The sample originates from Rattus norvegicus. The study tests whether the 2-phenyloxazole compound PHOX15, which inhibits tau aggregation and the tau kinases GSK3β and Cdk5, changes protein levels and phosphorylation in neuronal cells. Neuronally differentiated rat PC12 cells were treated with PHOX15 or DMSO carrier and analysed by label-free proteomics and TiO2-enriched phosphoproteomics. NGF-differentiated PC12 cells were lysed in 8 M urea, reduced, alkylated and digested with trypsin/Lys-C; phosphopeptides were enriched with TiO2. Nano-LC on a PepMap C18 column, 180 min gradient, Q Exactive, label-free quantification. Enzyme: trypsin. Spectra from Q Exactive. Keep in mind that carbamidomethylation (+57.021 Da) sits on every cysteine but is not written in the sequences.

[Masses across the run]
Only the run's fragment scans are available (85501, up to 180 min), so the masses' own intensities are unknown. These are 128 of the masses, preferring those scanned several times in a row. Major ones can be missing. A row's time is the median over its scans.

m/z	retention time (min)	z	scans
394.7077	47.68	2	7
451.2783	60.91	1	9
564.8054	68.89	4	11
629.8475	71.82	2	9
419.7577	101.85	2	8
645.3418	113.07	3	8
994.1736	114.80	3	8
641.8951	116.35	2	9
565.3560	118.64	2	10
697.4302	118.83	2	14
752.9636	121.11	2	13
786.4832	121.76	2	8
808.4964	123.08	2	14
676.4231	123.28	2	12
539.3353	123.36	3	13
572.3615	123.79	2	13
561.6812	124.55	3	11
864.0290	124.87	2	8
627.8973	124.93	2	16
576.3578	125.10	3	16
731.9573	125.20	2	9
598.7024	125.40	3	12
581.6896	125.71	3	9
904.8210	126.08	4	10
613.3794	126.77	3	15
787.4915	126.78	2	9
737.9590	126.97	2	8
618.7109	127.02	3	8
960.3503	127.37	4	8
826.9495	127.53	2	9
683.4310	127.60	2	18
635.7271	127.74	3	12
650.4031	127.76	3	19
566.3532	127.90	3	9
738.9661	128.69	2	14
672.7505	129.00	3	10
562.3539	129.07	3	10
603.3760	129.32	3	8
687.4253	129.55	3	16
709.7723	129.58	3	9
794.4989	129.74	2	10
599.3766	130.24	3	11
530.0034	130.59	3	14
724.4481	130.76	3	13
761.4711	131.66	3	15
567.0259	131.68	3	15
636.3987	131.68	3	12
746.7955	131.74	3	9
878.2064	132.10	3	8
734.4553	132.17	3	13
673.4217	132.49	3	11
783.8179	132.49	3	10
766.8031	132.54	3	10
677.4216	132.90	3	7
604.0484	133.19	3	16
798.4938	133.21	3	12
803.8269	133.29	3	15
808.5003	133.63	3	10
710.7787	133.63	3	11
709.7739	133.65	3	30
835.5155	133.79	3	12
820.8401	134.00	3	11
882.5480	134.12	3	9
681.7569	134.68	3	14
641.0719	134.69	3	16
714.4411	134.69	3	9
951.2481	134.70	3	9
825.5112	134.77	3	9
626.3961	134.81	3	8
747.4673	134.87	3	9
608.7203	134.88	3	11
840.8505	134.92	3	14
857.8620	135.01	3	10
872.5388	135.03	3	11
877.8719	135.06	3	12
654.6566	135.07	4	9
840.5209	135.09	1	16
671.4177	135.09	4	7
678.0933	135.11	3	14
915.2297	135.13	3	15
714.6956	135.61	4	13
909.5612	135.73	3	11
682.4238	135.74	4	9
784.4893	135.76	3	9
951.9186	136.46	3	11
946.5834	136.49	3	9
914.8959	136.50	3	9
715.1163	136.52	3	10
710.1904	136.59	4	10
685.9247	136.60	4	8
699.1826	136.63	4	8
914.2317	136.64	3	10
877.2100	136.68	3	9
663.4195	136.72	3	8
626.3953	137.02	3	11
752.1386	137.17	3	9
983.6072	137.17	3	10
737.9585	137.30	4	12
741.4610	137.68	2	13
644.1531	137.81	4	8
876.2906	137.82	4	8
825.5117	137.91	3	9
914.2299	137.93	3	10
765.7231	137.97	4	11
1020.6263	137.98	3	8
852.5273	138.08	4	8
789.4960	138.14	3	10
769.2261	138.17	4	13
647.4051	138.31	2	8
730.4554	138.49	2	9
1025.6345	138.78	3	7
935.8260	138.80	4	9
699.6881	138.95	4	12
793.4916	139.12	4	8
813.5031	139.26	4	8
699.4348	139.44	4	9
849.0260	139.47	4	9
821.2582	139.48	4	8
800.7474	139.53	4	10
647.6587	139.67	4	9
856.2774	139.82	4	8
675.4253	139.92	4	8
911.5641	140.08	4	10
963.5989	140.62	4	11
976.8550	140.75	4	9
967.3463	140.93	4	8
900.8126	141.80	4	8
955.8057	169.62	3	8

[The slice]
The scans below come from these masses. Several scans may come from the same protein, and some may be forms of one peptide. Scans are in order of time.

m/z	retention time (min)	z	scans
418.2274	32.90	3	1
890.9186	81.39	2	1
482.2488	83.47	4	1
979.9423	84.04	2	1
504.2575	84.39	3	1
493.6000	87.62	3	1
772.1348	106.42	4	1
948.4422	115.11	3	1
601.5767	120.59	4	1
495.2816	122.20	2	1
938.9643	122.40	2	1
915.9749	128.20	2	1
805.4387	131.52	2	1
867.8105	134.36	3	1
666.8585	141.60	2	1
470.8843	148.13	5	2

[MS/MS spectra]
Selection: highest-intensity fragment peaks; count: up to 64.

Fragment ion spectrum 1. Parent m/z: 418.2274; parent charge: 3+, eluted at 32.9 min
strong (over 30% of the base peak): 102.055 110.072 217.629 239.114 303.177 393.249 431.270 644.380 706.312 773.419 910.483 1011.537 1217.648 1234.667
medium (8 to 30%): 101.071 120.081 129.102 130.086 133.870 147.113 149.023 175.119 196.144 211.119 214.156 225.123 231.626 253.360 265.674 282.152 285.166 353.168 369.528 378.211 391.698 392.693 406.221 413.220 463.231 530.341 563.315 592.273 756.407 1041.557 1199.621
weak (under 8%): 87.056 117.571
ID: QLTHENVQRK [90%]
From: Splicing factor 3a, subunit 3 (Sf3a3, Q4KLI7)
Annotation:
* 110.072 = H immonium
* 910.483 = y7
* 431.270 = y3
* 773.419 = y6
* 1011.537 = y8
* 239.114 = internal-TH
* 706.312 = b6-NH3
* 102.055 = E immonium
* 644.380 = y5
* 129.102 = y1-H2O
* 530.341 = y4
* 378.211 = y6-H2O^2
* 592.273 = b5-NH3
* 101.071 = a1
* 265.674 = y4^2
* 353.168 = b6-H2O^2
* 214.156 = a2
* 147.113 = y1
* 130.086 = y1-NH3
* 463.231 = b4-NH3
* 231.626 = b4-H2O^2
* 756.407 = y6-NH3
* 225.123 = b2-NH3
* 211.119 = internal-TH-CO
* 285.166 = internal-QR
* 87.056 = N immonium

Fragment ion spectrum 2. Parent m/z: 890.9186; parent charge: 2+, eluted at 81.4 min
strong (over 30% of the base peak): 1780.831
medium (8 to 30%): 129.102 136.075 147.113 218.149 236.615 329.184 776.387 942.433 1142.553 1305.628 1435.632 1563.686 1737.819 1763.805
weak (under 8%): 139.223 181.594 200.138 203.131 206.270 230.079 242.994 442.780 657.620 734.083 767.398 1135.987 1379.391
ID: [Carbamyl]-ADLEAQRDVTYEEAK [35%]
From: Ras-related protein Rab-14 (Rab14, P61107), if the peptide is right
Annotation:
* 1780.831 = precursor
* 218.149 = y2
* 147.113 = y1
* 129.102 = y1-H2O
* 776.387 = y13^2
* 136.075 = Y immonium
* 329.184 = y3-H2O
* 1563.686 = b13
* 942.433 = b8
* 1305.628 = b11
* 1142.553 = b10
* 230.079 = b2
* 200.138 = y2-H2O

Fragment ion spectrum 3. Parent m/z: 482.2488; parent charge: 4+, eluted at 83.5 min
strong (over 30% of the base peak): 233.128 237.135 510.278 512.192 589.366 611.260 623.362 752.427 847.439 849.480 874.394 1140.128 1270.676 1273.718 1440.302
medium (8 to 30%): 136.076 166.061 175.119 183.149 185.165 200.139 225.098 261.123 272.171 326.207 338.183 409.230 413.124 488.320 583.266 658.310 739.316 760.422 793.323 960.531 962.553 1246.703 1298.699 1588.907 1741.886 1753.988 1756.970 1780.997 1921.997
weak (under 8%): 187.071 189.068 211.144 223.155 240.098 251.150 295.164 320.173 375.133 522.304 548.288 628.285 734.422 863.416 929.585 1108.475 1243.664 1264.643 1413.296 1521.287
ID: VHCDVQQVLSHLTHPR [99%]
From: Tubulin tyrosine ligase like 12 (Ttll12, D4A1Q9)
Annotation:
* 512.192 = b4
* 623.362 = y5
* 510.278 = y4
* 611.260 = b5
* 237.135 = b2
* 272.171 = y2
* 760.422 = y6
* 1298.699 = y11-NH3
* 739.316 = b6
* 175.119 = y1
* 583.266 = a5
* 960.531 = y8
* 409.230 = y3
* 338.183 = internal-LSH
* 413.124 = internal-HCD
* 375.133 = internal-CDV
* 320.173 = internal-LSH-H2O
Probable second peptide in the scan: IPYTTVLR, charge 2, m/z 481.79; its peaks: b2 211.144, y4 488.320, y5 589.366, y6 752.427, y7 849.480

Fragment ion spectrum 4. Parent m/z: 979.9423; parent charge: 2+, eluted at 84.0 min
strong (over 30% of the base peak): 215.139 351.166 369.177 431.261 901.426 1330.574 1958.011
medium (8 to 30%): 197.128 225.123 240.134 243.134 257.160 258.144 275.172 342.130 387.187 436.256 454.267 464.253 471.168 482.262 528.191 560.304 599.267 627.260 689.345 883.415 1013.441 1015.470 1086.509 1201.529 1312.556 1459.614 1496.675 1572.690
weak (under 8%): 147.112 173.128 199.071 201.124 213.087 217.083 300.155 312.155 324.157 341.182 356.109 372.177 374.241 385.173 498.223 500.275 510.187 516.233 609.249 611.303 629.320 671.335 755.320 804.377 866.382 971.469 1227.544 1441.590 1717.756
ID: ELGSLEEDANPDEEGVQK [99%]
From: Protein canopy homolog 3 (Cnpy3, G3V828)
Annotation:
* 901.426 = y8
* 1330.574 = y12
* 215.139 = a2
* 369.177 = b4-H2O
* 431.261 = y4
* 1015.470 = y9
* 258.144 = y2-NH3
* 1459.614 = y13
* 1201.529 = y11
* 1086.509 = y10
* 225.123 = b2-H2O
* 560.304 = y5
* 243.134 = b2
* 689.345 = y6
* 627.260 = internal-PDEEGV
* 387.187 = b4
* 275.172 = y2
* 1572.690 = y14
* 482.262 = b5-H2O
* 883.415 = y8-H2O
* 342.130 = internal-PDE
* 1312.556 = y12-H2O
* 257.160 = y2-H2O
* 528.191 = internal-PDEEG
* 213.087 = internal-PD
* 1441.590 = y13-H2O
* 372.177 = internal-LEE
* 300.155 = b3
* 804.377 = y7
* 147.112 = y1
* 611.303 = b6-H2O
* 201.124 = internal-SL
* 500.275 = b5
* 374.241 = y3
* 671.335 = y6-H2O
* 173.128 = internal-SL-CO
* 629.320 = b6

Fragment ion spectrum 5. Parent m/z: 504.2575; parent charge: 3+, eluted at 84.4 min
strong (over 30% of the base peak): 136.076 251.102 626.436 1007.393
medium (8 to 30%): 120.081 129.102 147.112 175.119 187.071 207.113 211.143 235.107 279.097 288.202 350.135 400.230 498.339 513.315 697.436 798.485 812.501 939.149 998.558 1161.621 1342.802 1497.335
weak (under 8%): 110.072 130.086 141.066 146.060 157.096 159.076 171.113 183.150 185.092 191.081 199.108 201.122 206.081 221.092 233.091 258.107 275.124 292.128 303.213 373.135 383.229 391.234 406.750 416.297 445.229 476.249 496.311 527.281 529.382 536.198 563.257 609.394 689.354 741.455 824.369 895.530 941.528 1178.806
ID: DYAYGEADPLIRK [99%]
From: Tubulin tyrosine ligase like 12 (Ttll12, D4A1Q9)
Annotation:
* 251.102 = a2
* 136.076 = Y immonium
* 626.436 = y5
* 207.113 = internal-YA-CO
* 998.558 = y9
* 279.097 = b2
* 187.071 = internal-GE
* 129.102 = y1-H2O
* 812.501 = y7
* 350.135 = b3
* 235.107 = internal-YA
* 1161.621 = y10
* 147.112 = y1
* 159.076 = internal-GE-CO
* 741.455 = y6
* 529.382 = y4
* 292.128 = internal-AYG
* 303.213 = y2
* 416.297 = y3
* 221.092 = internal-YG
* 258.107 = internal-GEA
* 373.135 = internal-GEAD
* 130.086 = y1-NH3
* 406.750 = y7^2
* 689.354 = y12-H2O^2
* 941.528 = y8
Probable second peptide in the scan: LPTAIIPQR, charge 2, m/z 504.81; its peaks: y1 175.119, b2 211.143, b4 383.229, y3 400.230, b5 496.311, y4 513.315, b6 609.394, y6 697.436, y7 798.485, y8 895.530

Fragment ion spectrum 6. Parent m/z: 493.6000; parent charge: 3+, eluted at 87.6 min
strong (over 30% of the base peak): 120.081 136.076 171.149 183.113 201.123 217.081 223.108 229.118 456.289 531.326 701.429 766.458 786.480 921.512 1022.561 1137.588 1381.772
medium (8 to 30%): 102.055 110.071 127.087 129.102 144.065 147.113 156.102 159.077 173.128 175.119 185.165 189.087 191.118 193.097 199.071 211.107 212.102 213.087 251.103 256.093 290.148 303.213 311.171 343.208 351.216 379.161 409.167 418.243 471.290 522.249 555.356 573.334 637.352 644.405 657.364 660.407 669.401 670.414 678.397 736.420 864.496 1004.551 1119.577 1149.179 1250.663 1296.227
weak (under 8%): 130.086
ID: EVIDTGYGILDRK [99%]
From: Protein canopy homolog 3 (Cnpy3, G3V828)
Annotation:
* 701.429 = y6
* 136.076 = Y immonium
* 201.123 = a2
* 1137.588 = y10
* 1022.561 = y9
* 531.326 = y4
* 921.512 = y8
* 217.081 = internal-DT
* 229.118 = b2
* 303.213 = y2
* 1119.577 = y10-H2O
* 189.087 = internal-DT-CO
* 864.496 = y7
* 129.102 = y1-H2O
* 1250.663 = y11
* 199.071 = internal-DT-H2O
* 644.405 = y5
* 418.243 = y3
* 147.113 = y1
* 159.077 = internal-TG
* 102.055 = a1
* 351.216 = y6^2
* 1004.551 = y9-H2O
* 211.107 = b2-H2O
* 379.161 = internal-TGYG
* 130.086 = y1-NH3

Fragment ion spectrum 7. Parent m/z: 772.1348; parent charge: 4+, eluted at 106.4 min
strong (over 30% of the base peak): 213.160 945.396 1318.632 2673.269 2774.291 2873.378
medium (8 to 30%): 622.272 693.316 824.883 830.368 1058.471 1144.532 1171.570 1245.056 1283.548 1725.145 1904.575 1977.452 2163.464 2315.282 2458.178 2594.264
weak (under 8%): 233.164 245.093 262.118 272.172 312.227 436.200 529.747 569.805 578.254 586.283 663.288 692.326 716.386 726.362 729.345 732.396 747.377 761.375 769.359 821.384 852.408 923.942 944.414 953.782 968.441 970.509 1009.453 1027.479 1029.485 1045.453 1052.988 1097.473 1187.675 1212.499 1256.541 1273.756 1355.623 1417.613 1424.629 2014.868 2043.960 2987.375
ID: VIVTSENGVRADDPNSIFLIDHAWTCR [90%]
From: Tubulin tyrosine ligase like 12 (Ttll12, D4A1Q9)
Annotation:
* 2873.378 = y25
* 2774.291 = y24
* 213.160 = b2
* 2673.269 = y23
* 945.396 = y7
* 1318.632 = y10
* 1058.471 = y8
* 830.368 = y6
* 1171.570 = y9
* 693.316 = y5
* 622.272 = y4
* 436.200 = y3
* 312.227 = b3
* 529.747 = y8^2
* 726.362 = b7-NH3
* 586.283 = y9^2
Probable second peptide in the scan: FNADEFEDMVAEK, charge 2, m/z 772.83; its peaks: b2 262.118, y6 692.326, y8 968.441, y9 1097.473, y10 1212.499, y11 1283.548

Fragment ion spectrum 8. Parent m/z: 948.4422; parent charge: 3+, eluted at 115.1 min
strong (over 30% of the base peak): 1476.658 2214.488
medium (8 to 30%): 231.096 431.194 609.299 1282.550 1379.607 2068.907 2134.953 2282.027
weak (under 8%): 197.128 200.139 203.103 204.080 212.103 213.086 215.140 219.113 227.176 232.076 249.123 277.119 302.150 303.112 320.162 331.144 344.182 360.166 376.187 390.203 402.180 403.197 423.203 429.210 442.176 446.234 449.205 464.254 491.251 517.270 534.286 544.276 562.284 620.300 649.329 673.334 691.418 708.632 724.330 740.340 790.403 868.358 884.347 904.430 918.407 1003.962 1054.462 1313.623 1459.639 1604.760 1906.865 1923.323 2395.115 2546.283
ID: AFTELFEVACAKPPPMGLCDYPSSR [99%]
From: Tubulin tyrosine ligase like 12 (Ttll12, D4A1Q9)
Annotation:
* 1476.658 = y13
* 609.299 = y5
* 1379.607 = y12
* 1282.550 = y11
* 2282.027 = y20
* 431.194 = b4-H2O
* 2134.953 = y19
* 231.096 = internal-TE
* 232.076 = internal-AC
* 1906.865 = y17
* 446.234 = y4
* 219.113 = b2
* 344.182 = internal-TEL
* 2395.115 = y21
* 320.162 = b3
* 1054.462 = y9
* 302.150 = b3-H2O
* 200.139 = internal-AK
* 303.112 = internal-ACA
* 390.203 = internal-ELF
* 277.119 = internal-FE
* 213.086 = internal-TE-H2O
* 918.407 = y16^2
* 544.276 = b5-H2O
* 884.347 = y7
* 449.205 = b4
* 1459.639 = y13-NH3
* 376.187 = internal-FEV
* 562.284 = b5
* 331.144 = internal-VAC
* 491.251 = internal-FTEL
* 204.080 = internal-AC-CO
* 203.103 = internal-TE-CO
* 402.180 = internal-VACA
* 249.123 = internal-FT
* 429.210 = y4-NH3
* 1604.760 = y14
* 724.330 = y6
* 423.203 = internal-PPPM

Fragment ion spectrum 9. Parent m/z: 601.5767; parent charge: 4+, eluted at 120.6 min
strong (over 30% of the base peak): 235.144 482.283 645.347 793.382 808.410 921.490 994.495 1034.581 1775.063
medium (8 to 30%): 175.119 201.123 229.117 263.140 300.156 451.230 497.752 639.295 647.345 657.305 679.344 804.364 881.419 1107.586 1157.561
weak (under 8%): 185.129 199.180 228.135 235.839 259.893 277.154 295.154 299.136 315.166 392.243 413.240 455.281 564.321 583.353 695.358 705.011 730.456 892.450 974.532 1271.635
ID: VYLAGHNTTLADILLYYGLHR [90%]
From: Eukaryotic translation elongation factor 1 epsilon 1 (Eef1e1, A0A8I6A4G8)
Annotation:
* 808.410 = y6
* 921.490 = y7
* 235.144 = a2
* 645.347 = y5
* 482.283 = y4
* 1034.581 = y8
* 263.140 = b2
* 175.119 = y1
* 300.156 = internal-LAD
* 201.123 = internal-DI-CO
* 229.117 = internal-DI
* 295.154 = y2-NH3
* 185.129 = internal-LA
* 277.154 = internal-YL
* 413.240 = internal-LADI

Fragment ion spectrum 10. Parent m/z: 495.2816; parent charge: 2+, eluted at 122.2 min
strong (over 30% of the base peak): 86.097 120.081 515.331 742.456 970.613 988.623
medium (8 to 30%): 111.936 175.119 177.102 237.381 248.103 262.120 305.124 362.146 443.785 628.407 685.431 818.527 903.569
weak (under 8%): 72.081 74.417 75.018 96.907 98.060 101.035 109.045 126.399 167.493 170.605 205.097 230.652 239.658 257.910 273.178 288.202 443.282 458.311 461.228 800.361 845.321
ID: [Carbamyl]-GFGGIGGILR [85%]
From: Eukaryotic peptide chain release factor subunit 1 (Etf1, Q5U2Q7)
Annotation:
* 120.081 = F immonium
* 515.331 = y5
* 742.456 = y8
* 86.097 = L/I immonium
* 685.431 = y7
* 305.124 = b3
* 248.103 = b2
* 175.119 = y1
* 262.120 = internal-FGG
* 628.407 = y6
* 362.146 = b4
* 177.102 = internal-FG-CO
* 458.311 = y4
* 205.097 = internal-FG
* 101.035 = b1
* 288.202 = y2

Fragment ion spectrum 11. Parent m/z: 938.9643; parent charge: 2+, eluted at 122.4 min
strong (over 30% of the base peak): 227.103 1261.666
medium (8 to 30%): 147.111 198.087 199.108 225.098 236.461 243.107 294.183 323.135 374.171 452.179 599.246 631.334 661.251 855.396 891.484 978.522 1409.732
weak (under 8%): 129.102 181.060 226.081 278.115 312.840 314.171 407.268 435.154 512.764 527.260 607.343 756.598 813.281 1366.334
ID: QNPEFPWSGVQAEIFK [99%]
From: Tubulin tyrosine ligase like 12 (Ttll12, D4A1Q9)
Annotation:
* 1261.666 = y11
* 227.103 = internal-PE
* 374.171 = internal-PEF
* 323.135 = b3-NH3
* 452.179 = b4-NH3
* 243.107 = b2
* 978.522 = y9
* 891.484 = y8
* 199.108 = internal-PE-CO
* 631.334 = y11^2
* 225.098 = b2-H2O
* 599.246 = b5-NH3
* 147.111 = y1
* 294.183 = y2
* 527.260 = internal-PWSGV
* 226.081 = b2-NH3
* 607.343 = y5
* 407.268 = y3
* 129.102 = y1-H2O
* 314.171 = internal-AEI

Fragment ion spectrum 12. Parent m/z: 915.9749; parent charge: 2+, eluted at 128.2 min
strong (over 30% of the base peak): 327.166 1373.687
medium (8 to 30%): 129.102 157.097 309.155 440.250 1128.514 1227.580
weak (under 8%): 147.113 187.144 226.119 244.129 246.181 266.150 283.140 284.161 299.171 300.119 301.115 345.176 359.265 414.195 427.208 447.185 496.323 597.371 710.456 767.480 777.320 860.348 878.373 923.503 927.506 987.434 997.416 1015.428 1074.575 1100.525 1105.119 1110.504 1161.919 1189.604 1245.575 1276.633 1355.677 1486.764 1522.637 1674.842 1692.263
ID: [Carbamyl]-LSTLPSDFCGLTHLVK [90%]
From: Leucine-rich repeat-containing protein 59 (Lrrc59, Q5RJR8)
Annotation:
* 1373.687 = y12
* 327.166 = b3-H2O
* 157.097 = b1
* 440.250 = b4-H2O
* 129.102 = a1
* 1276.633 = y11
* 345.176 = b3
* 1355.677 = y12-H2O
* 1074.575 = y9
* 1486.764 = y13
* 226.119 = b2-H2O
* 597.371 = y5
* 927.506 = y8
* 496.323 = y4
* 1189.604 = y10
* 767.480 = y7
* 244.129 = b2
* 300.119 = internal-PSD
* 246.181 = y2
* 147.113 = y1
* 1674.842 = y15
* 447.185 = internal-PSDF
* 359.265 = y3
* 710.456 = y6

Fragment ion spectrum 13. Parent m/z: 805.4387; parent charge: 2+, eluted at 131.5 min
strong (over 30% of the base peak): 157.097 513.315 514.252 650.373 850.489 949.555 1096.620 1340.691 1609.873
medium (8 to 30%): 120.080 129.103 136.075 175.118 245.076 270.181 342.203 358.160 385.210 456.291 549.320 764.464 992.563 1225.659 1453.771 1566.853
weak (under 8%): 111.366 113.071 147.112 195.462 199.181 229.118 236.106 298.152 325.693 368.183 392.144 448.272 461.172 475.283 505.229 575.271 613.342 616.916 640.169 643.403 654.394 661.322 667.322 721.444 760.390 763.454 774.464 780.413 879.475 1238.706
ID: [Carbamyl]-LLDEFVSLHGPALR [85%]
From: Tubulin tyrosine ligase like 12 (Ttll12, D4A1Q9)
Annotation:
* 850.489 = y8
* 650.373 = y6
* 1340.691 = y12
* 949.555 = y9
* 514.252 = b4
* 157.097 = b1
* 513.315 = y5
* 1096.620 = y10
* 1609.873 = precursor
* 129.103 = a1
* 358.160 = internal-LDE
* 385.210 = b3
* 245.076 = internal-DE
* 120.080 = F immonium
* 1225.659 = y11
* 270.181 = b2
* 456.291 = y4
* 175.118 = y1
* 1453.771 = y13
* 763.454 = y7
* 229.118 = internal-LD
* 475.283 = y9^2
* 392.144 = internal-DEF
* 661.322 = b5
* 505.229 = internal-LDEF
* 760.390 = b6
* 613.342 = y11^2

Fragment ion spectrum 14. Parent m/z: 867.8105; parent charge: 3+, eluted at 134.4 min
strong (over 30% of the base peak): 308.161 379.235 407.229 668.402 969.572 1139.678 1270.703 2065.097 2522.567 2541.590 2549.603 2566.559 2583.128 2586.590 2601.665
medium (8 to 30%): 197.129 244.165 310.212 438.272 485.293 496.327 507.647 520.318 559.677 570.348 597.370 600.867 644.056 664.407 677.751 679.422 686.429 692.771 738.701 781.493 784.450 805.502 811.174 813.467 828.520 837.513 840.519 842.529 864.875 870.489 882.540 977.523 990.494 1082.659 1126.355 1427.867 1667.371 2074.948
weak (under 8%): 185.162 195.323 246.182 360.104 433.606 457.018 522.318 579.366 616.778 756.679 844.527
ID: [Gln->pyro-Glu]-QVPVLQTNNGPSLMGLSTIATHLVK [99%]
From: Eukaryotic translation elongation factor 1 epsilon 1 (Eef1e1, A0A8I6A4G8)
Annotation:
* 1139.678 = y11
* 1270.703 = y12
* 969.572 = y9
* 407.229 = b4
* 308.161 = b3
* 668.402 = y6
* 379.235 = a4
* 2065.097 = y20-NH3
* 882.540 = y8
* 310.212 = internal-PVL
* 438.272 = internal-PVLQ
* 781.493 = y7
* 977.523 = b9
* 784.450 = y15^2
* 496.327 = y4
* 597.370 = y5
* 485.293 = y9^2
* 570.348 = y11^2
* 1082.659 = y10
* 520.318 = b5
* 579.366 = y5-H2O
* 246.182 = y2

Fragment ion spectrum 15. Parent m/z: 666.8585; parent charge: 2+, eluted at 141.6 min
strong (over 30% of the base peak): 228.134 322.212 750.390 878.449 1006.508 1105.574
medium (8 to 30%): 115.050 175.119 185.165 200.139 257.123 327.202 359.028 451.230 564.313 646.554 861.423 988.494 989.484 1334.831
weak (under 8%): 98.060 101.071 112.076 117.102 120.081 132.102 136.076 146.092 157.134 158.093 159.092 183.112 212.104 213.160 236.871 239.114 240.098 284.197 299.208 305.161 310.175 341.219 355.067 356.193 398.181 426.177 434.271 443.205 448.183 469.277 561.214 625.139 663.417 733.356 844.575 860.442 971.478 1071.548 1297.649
ID: [Carbamyl]-ALVQQWLEFR [85%]
From: Eukaryotic translation elongation factor 1 epsilon 1 (Eef1e1, A0A8I6A4G8)
Annotation:
* 228.134 = b2
* 1006.508 = y7
* 878.449 = y6
* 750.390 = y5
* 1105.574 = y8
* 989.484 = y7-NH3
* 564.313 = y4
* 451.230 = y3
* 327.202 = b3
* 185.165 = internal-LV-CO
* 988.494 = y7-H2O
* 175.119 = y1
* 115.050 = b1
* 861.423 = y6-NH3
* 200.139 = a2
* 257.123 = internal-QQ
* 120.081 = F immonium
* 101.071 = Q immonium
* 213.160 = internal-LV
* 159.092 = W immonium
* 356.193 = internal-VQQ
* 305.161 = y2-NH3
* 299.208 = a3
* 860.442 = y6-H2O
* 341.219 = internal-LVQ
* 469.277 = internal-LVQQ
* 443.205 = internal-QQW
* 158.093 = y1-NH3

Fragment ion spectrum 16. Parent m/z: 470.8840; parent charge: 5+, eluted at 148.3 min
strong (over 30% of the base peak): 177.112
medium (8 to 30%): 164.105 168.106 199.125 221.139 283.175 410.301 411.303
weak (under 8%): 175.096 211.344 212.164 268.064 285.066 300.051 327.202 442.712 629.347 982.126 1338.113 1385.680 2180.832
ID: no confident match

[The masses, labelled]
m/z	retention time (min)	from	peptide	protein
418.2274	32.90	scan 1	QLTHENVQRK	Sf3a3
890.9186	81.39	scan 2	[Carbamyl]-ADLEAQRDVTYEEAK (only a guess)	Rab14, if the peptide is right
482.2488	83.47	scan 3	VHCDVQQVLSHLTHPR	Ttll12
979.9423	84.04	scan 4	ELGSLEEDANPDEEGVQK	Cnpy3
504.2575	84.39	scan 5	DYAYGEADPLIRK	Ttll12
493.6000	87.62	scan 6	EVIDTGYGILDRK	Cnpy3
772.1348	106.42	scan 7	VIVTSENGVRADDPNSIFLIDHAWTCR	Ttll12
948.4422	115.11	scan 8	AFTELFEVACAKPPPMGLCDYPSSR	Ttll12
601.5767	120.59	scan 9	VYLAGHNTTLADILLYYGLHR	Eef1e1
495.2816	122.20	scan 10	[Carbamyl]-GFGGIGGILR	Etf1
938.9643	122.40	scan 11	QNPEFPWSGVQAEIFK	Ttll12
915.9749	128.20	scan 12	[Carbamyl]-LSTLPSDFCGLTHLVK	Lrrc59
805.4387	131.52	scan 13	[Carbamyl]-LLDEFVSLHGPALR	Ttll12
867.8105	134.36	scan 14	[Gln->pyro-Glu]-QVPVLQTNNGPSLMGLSTIATHLVK	Eef1e1
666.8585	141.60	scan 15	[Carbamyl]-ALVQQWLEFR	Eef1e1
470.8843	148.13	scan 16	not assigned	-

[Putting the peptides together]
- Scans 3, 5, 7, 8, 11 and 13: 6 peptides of Tubulin tyrosine ligase like 12 (Ttll12, D4A1Q9). These scans cover residues 71-84, 145-171, 285-297, 351-366 and 582-622 of its 688 residues.
- Scans 4 and 6: 2 peptides of Protein canopy homolog 3 (Cnpy3, G3V828). These scans cover residues 155-167 and 332-349 of its 361 residues.
- Scans 9, 14 and 15: 3 peptides of Eukaryotic translation elongation factor 1 epsilon 1 (Eef1e1, A0A8I6A4G8). These scans cover residues 29-53, 69-78 and 106-126 of its 223 residues.